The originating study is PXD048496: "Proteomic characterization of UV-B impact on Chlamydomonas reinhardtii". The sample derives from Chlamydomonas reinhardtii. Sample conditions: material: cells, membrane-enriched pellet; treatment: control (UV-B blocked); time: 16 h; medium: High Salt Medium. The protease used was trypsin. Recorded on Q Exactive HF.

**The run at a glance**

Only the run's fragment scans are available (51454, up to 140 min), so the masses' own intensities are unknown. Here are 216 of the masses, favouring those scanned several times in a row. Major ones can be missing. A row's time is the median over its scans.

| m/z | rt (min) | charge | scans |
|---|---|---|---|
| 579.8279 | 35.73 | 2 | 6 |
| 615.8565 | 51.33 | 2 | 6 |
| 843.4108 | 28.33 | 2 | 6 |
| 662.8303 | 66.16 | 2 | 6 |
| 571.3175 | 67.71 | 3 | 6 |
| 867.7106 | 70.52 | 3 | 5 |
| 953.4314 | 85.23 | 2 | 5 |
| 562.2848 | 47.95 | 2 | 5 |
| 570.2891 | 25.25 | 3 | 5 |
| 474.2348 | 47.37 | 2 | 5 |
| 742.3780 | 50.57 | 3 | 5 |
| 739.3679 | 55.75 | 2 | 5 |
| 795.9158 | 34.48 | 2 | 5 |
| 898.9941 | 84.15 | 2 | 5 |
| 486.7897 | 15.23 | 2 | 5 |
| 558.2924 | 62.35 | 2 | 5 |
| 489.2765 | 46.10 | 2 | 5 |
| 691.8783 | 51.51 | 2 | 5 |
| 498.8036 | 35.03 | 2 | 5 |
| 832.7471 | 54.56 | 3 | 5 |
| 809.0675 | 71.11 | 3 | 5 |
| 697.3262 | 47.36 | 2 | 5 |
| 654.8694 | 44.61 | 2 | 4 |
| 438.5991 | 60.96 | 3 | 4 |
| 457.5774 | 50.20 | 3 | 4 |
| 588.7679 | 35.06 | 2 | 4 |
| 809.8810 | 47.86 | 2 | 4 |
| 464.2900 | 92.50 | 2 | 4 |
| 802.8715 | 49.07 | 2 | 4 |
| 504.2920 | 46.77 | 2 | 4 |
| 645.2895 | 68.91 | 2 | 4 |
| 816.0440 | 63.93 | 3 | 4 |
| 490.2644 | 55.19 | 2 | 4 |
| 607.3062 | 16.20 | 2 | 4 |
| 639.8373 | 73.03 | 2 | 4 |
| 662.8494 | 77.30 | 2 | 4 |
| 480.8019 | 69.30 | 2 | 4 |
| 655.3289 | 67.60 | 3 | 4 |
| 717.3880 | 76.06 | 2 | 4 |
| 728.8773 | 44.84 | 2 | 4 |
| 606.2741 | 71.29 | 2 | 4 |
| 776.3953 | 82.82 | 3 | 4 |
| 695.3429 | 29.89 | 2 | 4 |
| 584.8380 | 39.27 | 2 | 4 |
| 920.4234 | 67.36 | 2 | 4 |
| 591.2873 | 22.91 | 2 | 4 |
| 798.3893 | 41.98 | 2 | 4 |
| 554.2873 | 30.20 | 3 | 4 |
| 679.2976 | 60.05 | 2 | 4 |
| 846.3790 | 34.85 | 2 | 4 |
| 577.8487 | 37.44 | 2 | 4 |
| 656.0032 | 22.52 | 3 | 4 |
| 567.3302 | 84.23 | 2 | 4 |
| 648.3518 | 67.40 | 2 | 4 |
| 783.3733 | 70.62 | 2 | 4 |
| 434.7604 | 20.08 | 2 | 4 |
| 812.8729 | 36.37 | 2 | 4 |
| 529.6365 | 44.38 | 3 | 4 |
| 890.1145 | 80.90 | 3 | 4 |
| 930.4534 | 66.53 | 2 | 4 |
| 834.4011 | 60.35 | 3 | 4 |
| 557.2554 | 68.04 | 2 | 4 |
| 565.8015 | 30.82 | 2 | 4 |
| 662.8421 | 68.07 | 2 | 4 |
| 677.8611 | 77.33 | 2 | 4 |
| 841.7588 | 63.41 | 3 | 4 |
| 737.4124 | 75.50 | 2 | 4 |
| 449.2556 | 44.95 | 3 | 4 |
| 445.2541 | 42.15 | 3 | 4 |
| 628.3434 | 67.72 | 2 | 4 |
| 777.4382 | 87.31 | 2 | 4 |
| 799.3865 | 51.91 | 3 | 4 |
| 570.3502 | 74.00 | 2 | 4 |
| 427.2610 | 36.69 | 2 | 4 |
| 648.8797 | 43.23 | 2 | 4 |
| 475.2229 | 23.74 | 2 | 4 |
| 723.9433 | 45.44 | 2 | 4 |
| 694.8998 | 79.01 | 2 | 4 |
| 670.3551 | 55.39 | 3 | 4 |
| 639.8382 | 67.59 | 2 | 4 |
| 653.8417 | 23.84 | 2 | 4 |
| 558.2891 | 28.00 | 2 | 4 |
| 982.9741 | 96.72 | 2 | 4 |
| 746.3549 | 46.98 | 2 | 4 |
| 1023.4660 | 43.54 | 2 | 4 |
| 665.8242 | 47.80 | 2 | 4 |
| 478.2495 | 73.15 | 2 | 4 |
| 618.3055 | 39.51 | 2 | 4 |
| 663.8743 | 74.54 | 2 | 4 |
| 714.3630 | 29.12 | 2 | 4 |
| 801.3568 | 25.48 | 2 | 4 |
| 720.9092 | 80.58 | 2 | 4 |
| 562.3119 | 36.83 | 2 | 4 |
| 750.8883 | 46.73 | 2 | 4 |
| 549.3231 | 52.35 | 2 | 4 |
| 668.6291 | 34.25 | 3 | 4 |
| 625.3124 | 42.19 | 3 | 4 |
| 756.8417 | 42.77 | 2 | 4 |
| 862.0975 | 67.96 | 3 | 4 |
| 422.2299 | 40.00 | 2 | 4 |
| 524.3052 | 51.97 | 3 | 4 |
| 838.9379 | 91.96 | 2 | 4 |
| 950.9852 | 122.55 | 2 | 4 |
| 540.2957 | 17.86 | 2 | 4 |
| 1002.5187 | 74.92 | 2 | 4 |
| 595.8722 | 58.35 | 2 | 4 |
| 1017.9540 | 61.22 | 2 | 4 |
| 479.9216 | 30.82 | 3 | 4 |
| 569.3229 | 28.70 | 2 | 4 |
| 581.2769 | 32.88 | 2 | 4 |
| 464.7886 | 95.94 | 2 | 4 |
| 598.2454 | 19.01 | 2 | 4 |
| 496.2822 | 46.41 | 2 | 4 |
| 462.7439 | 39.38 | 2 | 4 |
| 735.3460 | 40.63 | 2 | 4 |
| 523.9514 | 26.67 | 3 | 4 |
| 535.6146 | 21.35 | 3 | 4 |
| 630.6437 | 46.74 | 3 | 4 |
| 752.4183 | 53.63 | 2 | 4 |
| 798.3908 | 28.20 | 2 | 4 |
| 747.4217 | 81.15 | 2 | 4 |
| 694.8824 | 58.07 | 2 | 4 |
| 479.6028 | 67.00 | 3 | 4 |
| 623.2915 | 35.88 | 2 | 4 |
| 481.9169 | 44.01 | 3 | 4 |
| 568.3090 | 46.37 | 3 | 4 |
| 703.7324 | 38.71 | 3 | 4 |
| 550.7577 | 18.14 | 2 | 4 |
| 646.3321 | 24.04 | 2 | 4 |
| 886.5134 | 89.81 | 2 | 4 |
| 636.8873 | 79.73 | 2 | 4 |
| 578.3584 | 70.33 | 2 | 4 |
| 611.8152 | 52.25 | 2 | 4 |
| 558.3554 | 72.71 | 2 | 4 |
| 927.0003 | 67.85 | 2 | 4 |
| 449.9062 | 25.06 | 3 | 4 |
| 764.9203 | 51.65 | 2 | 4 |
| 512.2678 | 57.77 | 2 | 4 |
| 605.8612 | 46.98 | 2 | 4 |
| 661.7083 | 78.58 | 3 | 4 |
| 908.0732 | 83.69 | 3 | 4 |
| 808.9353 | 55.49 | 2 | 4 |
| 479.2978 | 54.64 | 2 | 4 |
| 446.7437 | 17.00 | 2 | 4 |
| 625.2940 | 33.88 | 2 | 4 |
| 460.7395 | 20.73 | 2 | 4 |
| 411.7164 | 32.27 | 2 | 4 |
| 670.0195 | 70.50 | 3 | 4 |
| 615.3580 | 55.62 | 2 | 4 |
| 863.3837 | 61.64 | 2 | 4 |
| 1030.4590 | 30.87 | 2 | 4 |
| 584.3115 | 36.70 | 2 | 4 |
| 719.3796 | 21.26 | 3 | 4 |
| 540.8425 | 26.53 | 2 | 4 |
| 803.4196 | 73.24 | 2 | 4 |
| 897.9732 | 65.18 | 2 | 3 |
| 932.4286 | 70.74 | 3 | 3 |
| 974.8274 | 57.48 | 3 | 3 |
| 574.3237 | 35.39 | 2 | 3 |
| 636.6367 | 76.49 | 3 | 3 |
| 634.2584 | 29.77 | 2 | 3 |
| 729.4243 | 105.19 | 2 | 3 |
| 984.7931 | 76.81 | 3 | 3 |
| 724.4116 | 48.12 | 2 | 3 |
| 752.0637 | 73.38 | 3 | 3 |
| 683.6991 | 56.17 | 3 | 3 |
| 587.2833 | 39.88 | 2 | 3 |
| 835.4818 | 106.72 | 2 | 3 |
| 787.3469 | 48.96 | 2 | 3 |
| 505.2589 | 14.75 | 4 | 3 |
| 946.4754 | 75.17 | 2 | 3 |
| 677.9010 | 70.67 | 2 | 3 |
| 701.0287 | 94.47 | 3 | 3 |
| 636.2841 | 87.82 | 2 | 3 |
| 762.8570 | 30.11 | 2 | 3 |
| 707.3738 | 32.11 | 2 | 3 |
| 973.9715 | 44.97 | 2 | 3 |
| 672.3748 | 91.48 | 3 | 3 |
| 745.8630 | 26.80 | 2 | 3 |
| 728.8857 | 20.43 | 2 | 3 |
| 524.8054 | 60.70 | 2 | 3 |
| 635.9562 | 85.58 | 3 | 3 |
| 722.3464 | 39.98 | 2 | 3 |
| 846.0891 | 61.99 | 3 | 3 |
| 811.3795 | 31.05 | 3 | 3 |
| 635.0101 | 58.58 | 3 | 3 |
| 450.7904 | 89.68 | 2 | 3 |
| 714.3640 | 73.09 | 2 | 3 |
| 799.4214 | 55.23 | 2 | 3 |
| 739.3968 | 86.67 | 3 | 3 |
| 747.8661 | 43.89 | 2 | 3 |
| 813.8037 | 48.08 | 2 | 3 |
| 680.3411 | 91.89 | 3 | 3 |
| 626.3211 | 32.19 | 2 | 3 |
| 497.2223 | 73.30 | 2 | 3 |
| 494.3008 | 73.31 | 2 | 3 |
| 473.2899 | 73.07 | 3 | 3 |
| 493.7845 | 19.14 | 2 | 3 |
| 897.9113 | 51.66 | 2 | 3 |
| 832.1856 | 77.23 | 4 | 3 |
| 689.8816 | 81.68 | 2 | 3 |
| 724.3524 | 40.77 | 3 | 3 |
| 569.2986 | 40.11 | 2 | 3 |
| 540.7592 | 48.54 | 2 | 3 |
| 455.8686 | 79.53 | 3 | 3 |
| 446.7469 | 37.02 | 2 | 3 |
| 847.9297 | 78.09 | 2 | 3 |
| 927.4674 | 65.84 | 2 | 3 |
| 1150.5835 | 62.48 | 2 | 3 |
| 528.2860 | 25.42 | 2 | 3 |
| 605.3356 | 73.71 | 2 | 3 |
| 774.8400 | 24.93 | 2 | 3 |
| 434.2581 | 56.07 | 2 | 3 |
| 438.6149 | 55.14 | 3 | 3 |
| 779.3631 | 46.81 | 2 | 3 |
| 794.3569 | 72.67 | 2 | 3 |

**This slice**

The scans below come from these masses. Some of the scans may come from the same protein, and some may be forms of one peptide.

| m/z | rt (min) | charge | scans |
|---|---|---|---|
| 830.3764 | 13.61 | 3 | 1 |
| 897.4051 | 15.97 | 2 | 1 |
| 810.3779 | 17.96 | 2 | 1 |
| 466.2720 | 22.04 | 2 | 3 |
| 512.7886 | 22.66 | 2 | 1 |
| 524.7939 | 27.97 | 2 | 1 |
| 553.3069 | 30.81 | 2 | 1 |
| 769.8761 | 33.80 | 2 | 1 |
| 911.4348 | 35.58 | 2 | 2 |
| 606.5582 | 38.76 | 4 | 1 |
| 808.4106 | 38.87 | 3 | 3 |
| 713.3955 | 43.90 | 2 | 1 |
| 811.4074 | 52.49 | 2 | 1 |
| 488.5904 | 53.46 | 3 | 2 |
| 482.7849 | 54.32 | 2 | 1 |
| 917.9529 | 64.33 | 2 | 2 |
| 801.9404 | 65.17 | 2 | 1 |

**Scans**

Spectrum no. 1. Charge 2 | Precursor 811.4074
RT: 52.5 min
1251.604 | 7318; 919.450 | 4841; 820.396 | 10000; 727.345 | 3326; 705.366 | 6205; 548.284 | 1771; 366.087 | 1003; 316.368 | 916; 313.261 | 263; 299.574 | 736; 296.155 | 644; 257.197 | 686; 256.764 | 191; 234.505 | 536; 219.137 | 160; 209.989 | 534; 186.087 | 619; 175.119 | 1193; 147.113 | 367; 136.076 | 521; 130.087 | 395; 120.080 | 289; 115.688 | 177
ID: GGALAGQFVDASPFQR as its M+1 isotope
ID confidence: 90%
Other contenders: none
From: DNA-directed RNA polymerase subunit beta (CHLRE_07g322176v5, A0A2K3DJ39)
Ions assigned: 820.396 -> y7 | 1251.604 -> y11 | 705.366 -> y6 | 919.450 -> y8 | 175.119 -> y1 | 186.087 -> b3 | 120.080 -> imm. F

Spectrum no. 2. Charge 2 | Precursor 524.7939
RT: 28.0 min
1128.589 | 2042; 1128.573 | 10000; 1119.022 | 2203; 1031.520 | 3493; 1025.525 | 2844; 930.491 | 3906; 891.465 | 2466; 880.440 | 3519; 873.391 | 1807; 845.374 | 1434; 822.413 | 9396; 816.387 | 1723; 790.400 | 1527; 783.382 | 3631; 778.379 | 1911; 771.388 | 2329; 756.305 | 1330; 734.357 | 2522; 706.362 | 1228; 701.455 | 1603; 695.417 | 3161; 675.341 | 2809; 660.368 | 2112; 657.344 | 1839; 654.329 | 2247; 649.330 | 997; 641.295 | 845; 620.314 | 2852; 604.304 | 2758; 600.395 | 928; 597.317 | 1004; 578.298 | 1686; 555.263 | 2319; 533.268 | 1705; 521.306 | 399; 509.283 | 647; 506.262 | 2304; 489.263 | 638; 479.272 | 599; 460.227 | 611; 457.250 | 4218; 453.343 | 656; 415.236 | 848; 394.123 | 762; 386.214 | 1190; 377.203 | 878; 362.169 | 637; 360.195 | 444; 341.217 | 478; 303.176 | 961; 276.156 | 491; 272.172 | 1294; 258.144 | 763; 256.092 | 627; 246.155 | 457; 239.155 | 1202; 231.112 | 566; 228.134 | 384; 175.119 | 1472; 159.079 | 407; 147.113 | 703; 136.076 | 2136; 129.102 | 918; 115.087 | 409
ID: LLFAASAEAR
ID confidence: 99%
Other contenders: none
From: Uncharacterized protein (CHLRE_14g626500v5, A0A2K3CYC1)
Ions assigned: 822.413 -> y8 | 675.341 -> y7 | 604.304 -> y6 | 533.268 -> y5 | 175.119 -> y1 | 246.155 -> y2

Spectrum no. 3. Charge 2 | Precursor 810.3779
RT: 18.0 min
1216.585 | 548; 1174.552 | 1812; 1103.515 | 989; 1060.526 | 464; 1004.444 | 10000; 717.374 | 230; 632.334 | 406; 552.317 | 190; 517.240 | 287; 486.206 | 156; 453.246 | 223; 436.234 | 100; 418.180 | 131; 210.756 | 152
ID: VGAAM[+15.9949]AVPC[+57.0215]DITNER
ID confidence: 90%
Other contenders: none
From: Uncharacterized protein (CHLRE_14g610501v5, A0A2K3CX72)
Ions assigned: 1004.444 -> y8 | 1174.552 -> y10 | 1103.515 -> y9 | 632.334 -> y5 | 517.240 -> b6 | 453.246 -> b6-CH4SO

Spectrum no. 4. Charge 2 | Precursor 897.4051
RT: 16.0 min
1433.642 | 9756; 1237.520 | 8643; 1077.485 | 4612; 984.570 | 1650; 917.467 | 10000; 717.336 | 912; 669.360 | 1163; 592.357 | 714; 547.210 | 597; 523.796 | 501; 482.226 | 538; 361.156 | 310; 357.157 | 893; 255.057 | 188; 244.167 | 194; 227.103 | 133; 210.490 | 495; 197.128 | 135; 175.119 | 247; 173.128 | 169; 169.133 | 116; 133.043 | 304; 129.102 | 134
ID: TVC[+57.0215]PVC[+57.0215]C[+57.0215]PGSSATIER
ID confidence: 90%
Other contenders: none
From: DNA-directed RNA polymerase subunit beta (CHLRE_07g322176v5, A0A2K3DJ39)
Ions assigned: 917.467 -> y9 | 1433.642 -> y13 | 1237.520 -> y11 | 1077.485 -> y10 | 717.336 -> y13^2+ | 357.157 -> int VC[+57.0215]P | 361.156 -> b3 | 133.043 -> imm. C(cam) | 175.119 -> y1 | 173.128 -> a2 | 197.128 -> int PV | 169.133 -> int PV-CO

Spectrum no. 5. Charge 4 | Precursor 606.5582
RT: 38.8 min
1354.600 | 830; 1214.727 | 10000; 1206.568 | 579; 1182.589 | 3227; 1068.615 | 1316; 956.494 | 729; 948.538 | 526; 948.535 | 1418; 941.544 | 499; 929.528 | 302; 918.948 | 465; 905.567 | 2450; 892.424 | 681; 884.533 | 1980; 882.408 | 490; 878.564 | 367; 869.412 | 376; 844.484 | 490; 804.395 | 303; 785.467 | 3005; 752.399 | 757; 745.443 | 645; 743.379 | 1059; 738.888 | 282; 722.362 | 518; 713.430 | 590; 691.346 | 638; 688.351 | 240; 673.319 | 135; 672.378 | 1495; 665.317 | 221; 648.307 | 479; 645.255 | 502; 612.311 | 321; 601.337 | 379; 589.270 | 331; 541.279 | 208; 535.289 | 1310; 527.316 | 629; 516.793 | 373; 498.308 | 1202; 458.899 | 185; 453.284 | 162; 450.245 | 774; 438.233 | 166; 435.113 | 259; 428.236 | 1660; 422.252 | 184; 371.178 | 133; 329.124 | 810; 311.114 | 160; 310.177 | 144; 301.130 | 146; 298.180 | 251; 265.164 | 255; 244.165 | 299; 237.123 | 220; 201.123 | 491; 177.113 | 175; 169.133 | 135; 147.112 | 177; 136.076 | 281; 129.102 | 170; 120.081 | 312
ID: DILRPPPTGFM[+15.9949]PENVAHPYQK
ID confidence: 90%
Other contenders: none
From: Uncharacterized protein (CHLRE_09g402300v5, A8J1J8)
Ions assigned: 1182.589 -> y10 | 535.289 -> y4 | 498.308 -> b4 | 743.379 -> y6 | 956.494 -> y8 | 201.123 -> a2 | 648.307 -> int PENVAH | 612.311 -> b11-H2O^2+ | 120.081 -> imm. F | 929.528 -> b9-H2O | 136.076 -> imm. Y | 298.180 -> b5^2+ | 665.317 -> y11^2+ | 147.112 -> y1 | 129.102 -> y1-H2O | 438.233 -> y3

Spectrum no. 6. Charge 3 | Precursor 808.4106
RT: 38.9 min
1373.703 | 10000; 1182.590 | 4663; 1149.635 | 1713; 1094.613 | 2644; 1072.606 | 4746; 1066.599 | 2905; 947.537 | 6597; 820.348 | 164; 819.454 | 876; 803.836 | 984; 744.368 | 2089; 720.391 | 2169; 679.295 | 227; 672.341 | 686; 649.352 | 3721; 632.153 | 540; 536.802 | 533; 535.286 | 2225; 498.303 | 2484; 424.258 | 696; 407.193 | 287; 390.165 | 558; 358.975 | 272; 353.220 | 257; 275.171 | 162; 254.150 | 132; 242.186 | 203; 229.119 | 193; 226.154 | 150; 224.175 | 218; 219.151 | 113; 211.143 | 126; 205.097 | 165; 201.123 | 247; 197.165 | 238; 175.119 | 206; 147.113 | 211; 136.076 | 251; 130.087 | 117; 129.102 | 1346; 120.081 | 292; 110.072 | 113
The same neutral mass as scan 5, in a different charge state and at about the same time. Recurring here: that scan's b4, y1, y4 and y10.
ID: DILRPPPTGFM[+15.9949]PENVAHPYQK
ID confidence: 90%
Other contenders: none
From: Uncharacterized protein (CHLRE_09g402300v5, A8J1J8)
Ions assigned: 947.537 -> b9 | 1182.590 -> y10 | 1066.599 -> a10 | 1094.613 -> b10 | 498.303 -> b4 | 535.286 -> y4 | 129.102 -> y1-H2O | 672.341 -> y5 | 120.081 -> imm. F | 136.076 -> imm. Y | 201.123 -> a2 | 147.113 -> y1 | 229.119 -> b2 | 275.171 -> y2 | 130.087 -> y1-NH3 | 110.072 -> imm. H

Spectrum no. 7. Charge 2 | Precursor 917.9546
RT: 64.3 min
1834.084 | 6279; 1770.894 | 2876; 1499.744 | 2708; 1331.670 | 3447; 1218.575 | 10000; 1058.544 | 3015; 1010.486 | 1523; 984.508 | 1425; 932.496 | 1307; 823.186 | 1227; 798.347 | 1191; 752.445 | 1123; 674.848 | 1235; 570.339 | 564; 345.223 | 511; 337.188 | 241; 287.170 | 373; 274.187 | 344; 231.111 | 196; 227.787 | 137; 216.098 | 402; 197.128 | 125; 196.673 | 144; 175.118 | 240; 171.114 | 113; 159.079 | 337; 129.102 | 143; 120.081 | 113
ID: FTSPALC[+57.0215]NDEELIGLR
ID confidence: 90%
Other contenders: none
From: Glucosidase 2 subunit beta (CHLRE_17g725350v5, A0A2K3CQK9)
Ions assigned: 1218.575 -> y10 | 1058.544 -> y9 | 1499.744 -> y13 | 345.223 -> y3 | 175.118 -> y1 | 231.111 -> b2-H2O | 171.114 -> int IG | 120.081 -> imm. F

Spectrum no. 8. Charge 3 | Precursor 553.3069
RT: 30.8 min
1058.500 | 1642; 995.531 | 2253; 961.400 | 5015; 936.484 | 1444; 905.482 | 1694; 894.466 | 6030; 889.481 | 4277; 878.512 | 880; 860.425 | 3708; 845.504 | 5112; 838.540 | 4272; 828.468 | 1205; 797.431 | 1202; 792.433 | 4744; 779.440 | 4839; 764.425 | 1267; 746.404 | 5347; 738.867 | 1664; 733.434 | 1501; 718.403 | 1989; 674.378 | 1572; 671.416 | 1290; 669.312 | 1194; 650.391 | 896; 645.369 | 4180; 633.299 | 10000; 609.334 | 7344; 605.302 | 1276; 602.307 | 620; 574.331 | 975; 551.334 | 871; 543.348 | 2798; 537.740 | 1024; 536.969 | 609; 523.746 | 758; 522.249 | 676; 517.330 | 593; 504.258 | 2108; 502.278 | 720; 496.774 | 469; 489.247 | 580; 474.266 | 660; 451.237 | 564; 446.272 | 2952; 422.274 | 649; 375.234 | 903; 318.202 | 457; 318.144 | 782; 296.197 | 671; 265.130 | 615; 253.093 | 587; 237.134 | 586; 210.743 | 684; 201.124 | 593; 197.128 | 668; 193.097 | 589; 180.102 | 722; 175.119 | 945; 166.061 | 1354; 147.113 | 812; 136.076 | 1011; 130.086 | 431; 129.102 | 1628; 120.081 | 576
ID: KNHALVTDGLYALSR
ID confidence: 99%
Other contenders: none
From: Uncharacterized protein (CHLRE_03g145247v5, A8J328)
Ions assigned: 609.334 -> y5 | 894.466 -> y8 | 779.440 -> y7 | 446.272 -> y4 | 936.484 -> b9 | 136.076 -> imm. Y | 175.119 -> y1 | 375.234 -> y3 | 451.237 -> b4

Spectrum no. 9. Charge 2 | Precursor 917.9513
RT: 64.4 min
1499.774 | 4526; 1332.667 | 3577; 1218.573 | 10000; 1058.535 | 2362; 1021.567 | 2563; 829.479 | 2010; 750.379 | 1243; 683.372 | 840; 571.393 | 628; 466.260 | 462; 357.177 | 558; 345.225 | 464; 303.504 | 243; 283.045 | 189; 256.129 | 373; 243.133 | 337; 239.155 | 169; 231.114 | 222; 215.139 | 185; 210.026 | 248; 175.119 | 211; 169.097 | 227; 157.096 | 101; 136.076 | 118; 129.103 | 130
Same precursor as scan 7 and at about the same time. Recurring here: that scan's y1, y3 and y10.
ID: FTSPALC[+57.0215]NDEELIGLR
ID confidence: 90%
Other contenders: none
From: Glucosidase 2 subunit beta (CHLRE_17g725350v5, A0A2K3CQK9)
Ions assigned: 1218.573 -> y10 | 829.479 -> y7 | 750.379 -> y13^2+ | 571.393 -> y5 | 357.177 -> int TSPA | 345.225 -> y3 | 256.129 -> int SPA | 243.133 -> int EL | 169.097 -> int PA | 231.114 -> b2-H2O | 175.119 -> y1 | 215.139 -> int EL-CO

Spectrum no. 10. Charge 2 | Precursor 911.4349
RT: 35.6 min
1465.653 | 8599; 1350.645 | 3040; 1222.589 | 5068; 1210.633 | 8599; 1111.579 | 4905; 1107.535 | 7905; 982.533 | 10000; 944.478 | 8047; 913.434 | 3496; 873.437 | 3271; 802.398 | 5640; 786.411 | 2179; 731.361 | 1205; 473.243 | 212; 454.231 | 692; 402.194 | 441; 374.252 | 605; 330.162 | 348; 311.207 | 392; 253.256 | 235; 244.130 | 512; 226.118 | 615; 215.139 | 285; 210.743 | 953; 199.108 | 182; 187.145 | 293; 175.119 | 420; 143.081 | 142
ID: AATIDQDYAAAQAEVER
ID confidence: 99%
Other contenders: none
From: Glucosidase 2 subunit beta (CHLRE_17g725350v5, A0A2K3CQK9)
Ions assigned: 1465.653 -> y13 | 944.478 -> y9 | 1107.535 -> y10 | 802.398 -> y7 | 1222.589 -> y11 | 873.437 -> y8 | 1350.645 -> y12 | 731.361 -> y6 | 454.231 -> b5-H2O | 226.118 -> b3-H2O | 244.130 -> b3 | 175.119 -> y1 | 187.145 -> int TI-CO | 215.139 -> int TI | 143.081 -> b2

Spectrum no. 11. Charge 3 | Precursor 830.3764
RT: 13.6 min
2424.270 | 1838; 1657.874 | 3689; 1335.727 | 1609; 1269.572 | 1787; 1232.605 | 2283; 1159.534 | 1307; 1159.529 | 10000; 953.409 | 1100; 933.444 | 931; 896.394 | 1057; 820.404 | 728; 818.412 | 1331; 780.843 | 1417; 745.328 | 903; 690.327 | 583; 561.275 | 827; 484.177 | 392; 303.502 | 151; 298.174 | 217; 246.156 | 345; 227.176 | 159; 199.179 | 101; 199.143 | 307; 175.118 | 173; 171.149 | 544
ID: VVTGNNNETASDQPEDKEWEAR
ID confidence: 90%
Other contenders: none
From: Protein kinase domain-containing protein (CHLRE_16g649100v5, A0A2K3CSP4)
Ions assigned: 1269.572 -> y10-H2O | 780.843 -> y13^2+ | 818.412 -> y6 | 1159.534 -> y9 | 933.444 -> y7 | 745.328 -> y12^2+ | 561.275 -> y4 | 171.149 -> a2 | 246.156 -> y2 | 199.143 -> b2 | 175.118 -> y1

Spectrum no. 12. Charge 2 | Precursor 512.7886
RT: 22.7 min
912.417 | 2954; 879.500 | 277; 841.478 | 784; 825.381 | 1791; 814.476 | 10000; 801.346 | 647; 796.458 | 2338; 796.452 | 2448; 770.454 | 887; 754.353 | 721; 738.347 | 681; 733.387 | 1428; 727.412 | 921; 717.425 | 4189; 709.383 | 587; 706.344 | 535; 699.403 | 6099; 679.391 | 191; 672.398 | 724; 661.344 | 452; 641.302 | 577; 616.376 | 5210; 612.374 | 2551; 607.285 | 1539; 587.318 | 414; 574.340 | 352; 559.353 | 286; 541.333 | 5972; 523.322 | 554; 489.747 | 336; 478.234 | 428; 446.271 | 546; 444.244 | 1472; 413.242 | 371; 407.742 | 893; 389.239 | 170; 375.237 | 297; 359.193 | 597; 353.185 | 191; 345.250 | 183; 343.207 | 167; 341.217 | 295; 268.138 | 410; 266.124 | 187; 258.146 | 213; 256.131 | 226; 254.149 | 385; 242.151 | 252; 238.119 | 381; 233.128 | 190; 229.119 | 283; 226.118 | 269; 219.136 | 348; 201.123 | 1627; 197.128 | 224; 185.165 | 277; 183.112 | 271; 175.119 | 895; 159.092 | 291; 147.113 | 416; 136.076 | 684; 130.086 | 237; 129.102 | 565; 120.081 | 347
ID: DLPSAPPSLK
ID confidence: 99%
Other contenders: none
From: Uncharacterized protein (CHLRE_12g537050v5, A8IVG9)
Ions assigned: 699.403 -> y7 | 541.333 -> y5 | 612.374 -> y6 | 796.458 -> y8 | 201.123 -> a2 | 129.102 -> y1-H2O | 523.322 -> y5-H2O | 446.271 -> y9-H2O^2+ | 147.113 -> y1 | 238.119 -> int PSA-H2O | 229.119 -> b2 | 130.086 -> y1-NH3 | 256.131 -> int PSA | 353.185 -> int PSAP

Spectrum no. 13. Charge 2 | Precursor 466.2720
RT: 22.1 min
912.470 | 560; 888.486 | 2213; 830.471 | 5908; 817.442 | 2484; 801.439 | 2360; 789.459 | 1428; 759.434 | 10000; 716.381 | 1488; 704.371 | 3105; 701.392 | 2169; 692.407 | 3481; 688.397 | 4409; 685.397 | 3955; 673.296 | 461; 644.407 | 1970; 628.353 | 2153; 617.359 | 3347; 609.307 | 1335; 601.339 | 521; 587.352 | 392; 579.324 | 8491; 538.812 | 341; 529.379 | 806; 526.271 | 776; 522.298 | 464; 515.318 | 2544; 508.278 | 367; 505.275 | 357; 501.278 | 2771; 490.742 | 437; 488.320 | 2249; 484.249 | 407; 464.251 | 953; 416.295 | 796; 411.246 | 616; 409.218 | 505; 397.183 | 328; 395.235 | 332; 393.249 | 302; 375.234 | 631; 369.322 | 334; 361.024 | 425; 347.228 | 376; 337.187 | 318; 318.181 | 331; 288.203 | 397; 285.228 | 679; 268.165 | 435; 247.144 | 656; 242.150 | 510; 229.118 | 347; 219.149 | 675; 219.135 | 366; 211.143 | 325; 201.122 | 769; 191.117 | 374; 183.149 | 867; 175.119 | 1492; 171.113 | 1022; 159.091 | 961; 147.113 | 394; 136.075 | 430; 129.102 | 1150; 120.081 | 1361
ID: AAPIGLAYR
ID confidence: 99%
Other contenders: none
From: ADP-ribosylhydrolase ARH3 (CHLRE_07g353230v5, A0A2K3DLI2)
Ions assigned: 579.324 -> y5 | 692.407 -> y6 | 175.119 -> y1 | 789.459 -> y7 | 409.218 -> y3 | 522.298 -> y4 | 136.075 -> imm. Y | 505.275 -> y4-NH3 | 395.235 -> y7^2+

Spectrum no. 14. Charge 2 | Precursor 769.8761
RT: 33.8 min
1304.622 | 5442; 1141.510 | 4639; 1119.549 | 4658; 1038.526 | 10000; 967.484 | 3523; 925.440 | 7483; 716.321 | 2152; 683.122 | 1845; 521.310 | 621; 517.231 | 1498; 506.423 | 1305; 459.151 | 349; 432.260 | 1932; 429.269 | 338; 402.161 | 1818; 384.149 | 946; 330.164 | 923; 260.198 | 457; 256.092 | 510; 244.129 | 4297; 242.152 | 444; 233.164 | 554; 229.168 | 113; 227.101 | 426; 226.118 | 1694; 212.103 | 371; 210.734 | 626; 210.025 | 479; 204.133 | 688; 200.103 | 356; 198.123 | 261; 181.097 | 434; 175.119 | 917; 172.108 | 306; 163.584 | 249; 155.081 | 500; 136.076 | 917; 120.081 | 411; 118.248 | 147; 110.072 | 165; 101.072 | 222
ID: DGTQVLSGSFDGTVR
ID confidence: 90%
Other contenders: none
From: WD40 repeat-containing protein SMU1 (CHLRE_01g020400v5, A8HPU4)
Ions assigned: 1038.526 -> y10 | 925.440 -> y9 | 432.260 -> y4 | 402.161 -> b4 | 384.149 -> b4-H2O | 175.119 -> y1 | 256.092 -> b3-H2O | 120.081 -> imm. F | 101.072 -> imm. Q

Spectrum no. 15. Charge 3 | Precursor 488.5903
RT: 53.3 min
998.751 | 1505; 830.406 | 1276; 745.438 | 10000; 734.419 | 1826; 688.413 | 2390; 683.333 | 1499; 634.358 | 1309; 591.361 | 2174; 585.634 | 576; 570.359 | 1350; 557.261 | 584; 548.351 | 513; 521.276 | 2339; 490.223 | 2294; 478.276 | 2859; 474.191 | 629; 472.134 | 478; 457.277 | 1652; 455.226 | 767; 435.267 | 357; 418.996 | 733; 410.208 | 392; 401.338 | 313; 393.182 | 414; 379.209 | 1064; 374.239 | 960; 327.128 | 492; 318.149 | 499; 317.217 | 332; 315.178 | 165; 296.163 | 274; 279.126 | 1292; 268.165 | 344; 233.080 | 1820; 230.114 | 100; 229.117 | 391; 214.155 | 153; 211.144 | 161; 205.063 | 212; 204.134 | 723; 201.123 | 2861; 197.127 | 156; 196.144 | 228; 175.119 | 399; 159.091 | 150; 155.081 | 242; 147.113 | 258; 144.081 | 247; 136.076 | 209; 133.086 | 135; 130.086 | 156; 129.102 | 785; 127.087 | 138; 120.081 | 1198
ID: DIKPDNFLM[+15.9949]GLGK
ID confidence: 99%
Other contenders: none
From: non-specific serine/threonine protein kinase (CHLRE_12g549750v5, A8IYG8)
Ions assigned: 201.123 -> a2 | 521.276 -> y5 | 457.277 -> y5-CH4SO | 683.333 -> b6 | 570.359 -> y6-CH4SO | 634.358 -> y6 | 830.406 -> b7 | 120.081 -> imm. F | 374.239 -> y4 | 129.102 -> y1-H2O | 455.226 -> int KPDN | 204.134 -> y2 | 318.149 -> int LM[+15.9949]G | 327.128 -> int PDN | 229.117 -> b2 | 317.217 -> y3 | 147.113 -> y1 | 130.086 -> y1-NH3
Probably co-isolated: DIGPLVFGR, 2+, precursor 487.28. Ions: 175.119 -> y1 | 379.209 -> y3 | 478.276 -> y4 | 591.361 -> y5 | 688.413 -> y6 | 745.438 -> y7

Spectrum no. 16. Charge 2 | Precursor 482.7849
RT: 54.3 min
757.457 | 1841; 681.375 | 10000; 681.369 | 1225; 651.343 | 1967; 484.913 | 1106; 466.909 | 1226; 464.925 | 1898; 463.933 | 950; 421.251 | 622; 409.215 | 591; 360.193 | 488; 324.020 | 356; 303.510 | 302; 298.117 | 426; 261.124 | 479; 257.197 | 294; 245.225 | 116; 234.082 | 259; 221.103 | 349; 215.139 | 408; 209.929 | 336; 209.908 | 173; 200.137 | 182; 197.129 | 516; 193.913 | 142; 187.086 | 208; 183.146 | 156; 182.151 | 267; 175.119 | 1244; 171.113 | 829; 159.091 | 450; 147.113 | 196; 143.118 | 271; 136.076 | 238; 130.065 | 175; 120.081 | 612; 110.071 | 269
ID: VALPYVFR
ID confidence: 85%
Other contenders: none
From: DNA-directed RNA polymerase subunit beta (CHLRE_07g322176v5, A0A2K3DJ39)
Ions assigned: 681.375 -> y5 | 175.119 -> y1 | 171.113 -> b2 | 421.251 -> y3 | 120.081 -> imm. F | 360.193 -> int PYV | 261.124 -> int PY | 143.118 -> a2 | 136.076 -> imm. Y

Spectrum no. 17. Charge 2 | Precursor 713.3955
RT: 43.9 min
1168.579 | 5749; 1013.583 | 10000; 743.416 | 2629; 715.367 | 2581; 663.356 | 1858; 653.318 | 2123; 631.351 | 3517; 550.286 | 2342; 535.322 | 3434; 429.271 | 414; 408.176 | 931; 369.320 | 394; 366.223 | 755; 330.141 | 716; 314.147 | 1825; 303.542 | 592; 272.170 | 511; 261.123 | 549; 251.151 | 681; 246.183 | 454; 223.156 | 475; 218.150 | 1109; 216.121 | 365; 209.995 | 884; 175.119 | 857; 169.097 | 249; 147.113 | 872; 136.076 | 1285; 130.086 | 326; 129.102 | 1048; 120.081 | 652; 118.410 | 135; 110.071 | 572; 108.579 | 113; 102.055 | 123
ID: ANQVHIIDFGLAK
ID confidence: 99%
Other contenders: none
From: non-specific serine/threonine protein kinase (CHLRE_12g549750v5, A8IYG8)
Ions assigned: 1013.583 -> y9 | 535.322 -> y5 | 663.356 -> b6 | 314.147 -> b3 | 218.150 -> y2 | 129.102 -> y1-H2O | 147.113 -> y1 | 251.151 -> int HI | 120.081 -> imm. F | 110.071 -> imm. H | 223.156 -> int HI-CO | 130.086 -> y1-NH3

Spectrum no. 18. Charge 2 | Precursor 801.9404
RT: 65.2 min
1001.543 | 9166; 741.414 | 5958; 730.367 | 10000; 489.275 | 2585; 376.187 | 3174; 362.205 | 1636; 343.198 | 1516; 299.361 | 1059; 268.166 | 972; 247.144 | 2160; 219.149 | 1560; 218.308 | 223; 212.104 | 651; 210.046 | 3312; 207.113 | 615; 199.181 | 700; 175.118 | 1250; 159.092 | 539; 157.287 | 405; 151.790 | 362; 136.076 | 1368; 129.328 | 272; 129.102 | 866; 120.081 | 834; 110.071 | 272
ID: VFELIGLTPAEAQSK
ID confidence: 90%
Other contenders: none
From: Aminoacyl-transfer RNA synthetases class-II family profile domain-containing protein (CHLRE_09g390986v5, A0A2K3DE58)
Ions assigned: 730.367 -> y7 | 1001.543 -> y10 | 376.187 -> b3 | 489.275 -> b4 | 247.144 -> b2 | 362.205 -> y3 | 219.149 -> a2 | 129.102 -> y1-H2O | 120.081 -> imm. F

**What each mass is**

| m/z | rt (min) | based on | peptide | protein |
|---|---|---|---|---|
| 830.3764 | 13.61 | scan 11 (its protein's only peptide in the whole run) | VVTGNNNETASDQPEDKEWEAR | Protein kinase domain-containing protein (A0A2K3CSP4) (rests on one peptide) |
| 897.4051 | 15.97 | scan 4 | TVC[+57.0215]PVC[+57.0215]C[+57.0215]PGSSATIER | DNA-directed RNA polymerase subunit beta (A0A2K3DJ39) |
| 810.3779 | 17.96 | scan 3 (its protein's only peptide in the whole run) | VGAAM[+15.9949]AVPC[+57.0215]DITNER | Uncharacterized protein (A0A2K3CX72) (rests on one peptide) |
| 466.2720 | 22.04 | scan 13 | AAPIGLAYR | ADP-ribosylhydrolase ARH3 (A0A2K3DLI2) |
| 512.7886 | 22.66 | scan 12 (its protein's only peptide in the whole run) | DLPSAPPSLK | Uncharacterized protein (A8IVG9) (rests on one peptide) |
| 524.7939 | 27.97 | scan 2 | LLFAASAEAR | Uncharacterized protein (A0A2K3CYC1) |
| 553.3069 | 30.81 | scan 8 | KNHALVTDGLYALSR | Uncharacterized protein (A8J328) |
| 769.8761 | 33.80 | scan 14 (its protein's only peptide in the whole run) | DGTQVLSGSFDGTVR | WD40 repeat-containing protein SMU1 (A8HPU4) (rests on one peptide) |
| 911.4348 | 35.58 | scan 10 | AATIDQDYAAAQAEVER | Glucosidase 2 subunit beta (A0A2K3CQK9) |
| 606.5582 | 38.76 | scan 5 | DILRPPPTGFM[+15.9949]PENVAHPYQK | Uncharacterized protein (A8J1J8) |
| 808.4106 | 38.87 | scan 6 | DILRPPPTGFM[+15.9949]PENVAHPYQK | Uncharacterized protein (A8J1J8) |
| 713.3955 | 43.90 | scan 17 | ANQVHIIDFGLAK | non-specific serine/threonine protein kinase (A8IYG8) |
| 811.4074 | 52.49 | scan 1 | GGALAGQFVDASPFQR as its M+1 isotope | DNA-directed RNA polymerase subunit beta (A0A2K3DJ39) |
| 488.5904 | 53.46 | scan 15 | DIKPDNFLM[+15.9949]GLGK | non-specific serine/threonine protein kinase (A8IYG8) |
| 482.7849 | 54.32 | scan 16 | VALPYVFR | DNA-directed RNA polymerase subunit beta (A0A2K3DJ39) |
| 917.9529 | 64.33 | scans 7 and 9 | FTSPALC[+57.0215]NDEELIGLR | Glucosidase 2 subunit beta (A0A2K3CQK9) |
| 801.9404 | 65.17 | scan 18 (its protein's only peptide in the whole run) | VFELIGLTPAEAQSK | Aminoacyl-transfer RNA synthetases class-II family profile domain-containing protein (A0A2K3DE58) (rests on one peptide) |

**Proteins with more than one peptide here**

- Scans 1, 4 and 16: 3 peptides of DNA-directed RNA polymerase subunit beta (CHLRE_07g322176v5, A0A2K3DJ39). These scans cover residues 834-849 and 1006-1029 of its 1047 residues.
- Scans 7, 9 and 10: 2 peptides of Glucosidase 2 subunit beta (CHLRE_17g725350v5, A0A2K3CQK9). These scans cover residues 161-177 and 556-571 of its 593 residues.
- Scans 15 and 17: 2 peptides of non-specific serine/threonine protein kinase (CHLRE_12g549750v5, A8IYG8). These scans cover residues 130-142 and 144-156 of its 333 residues.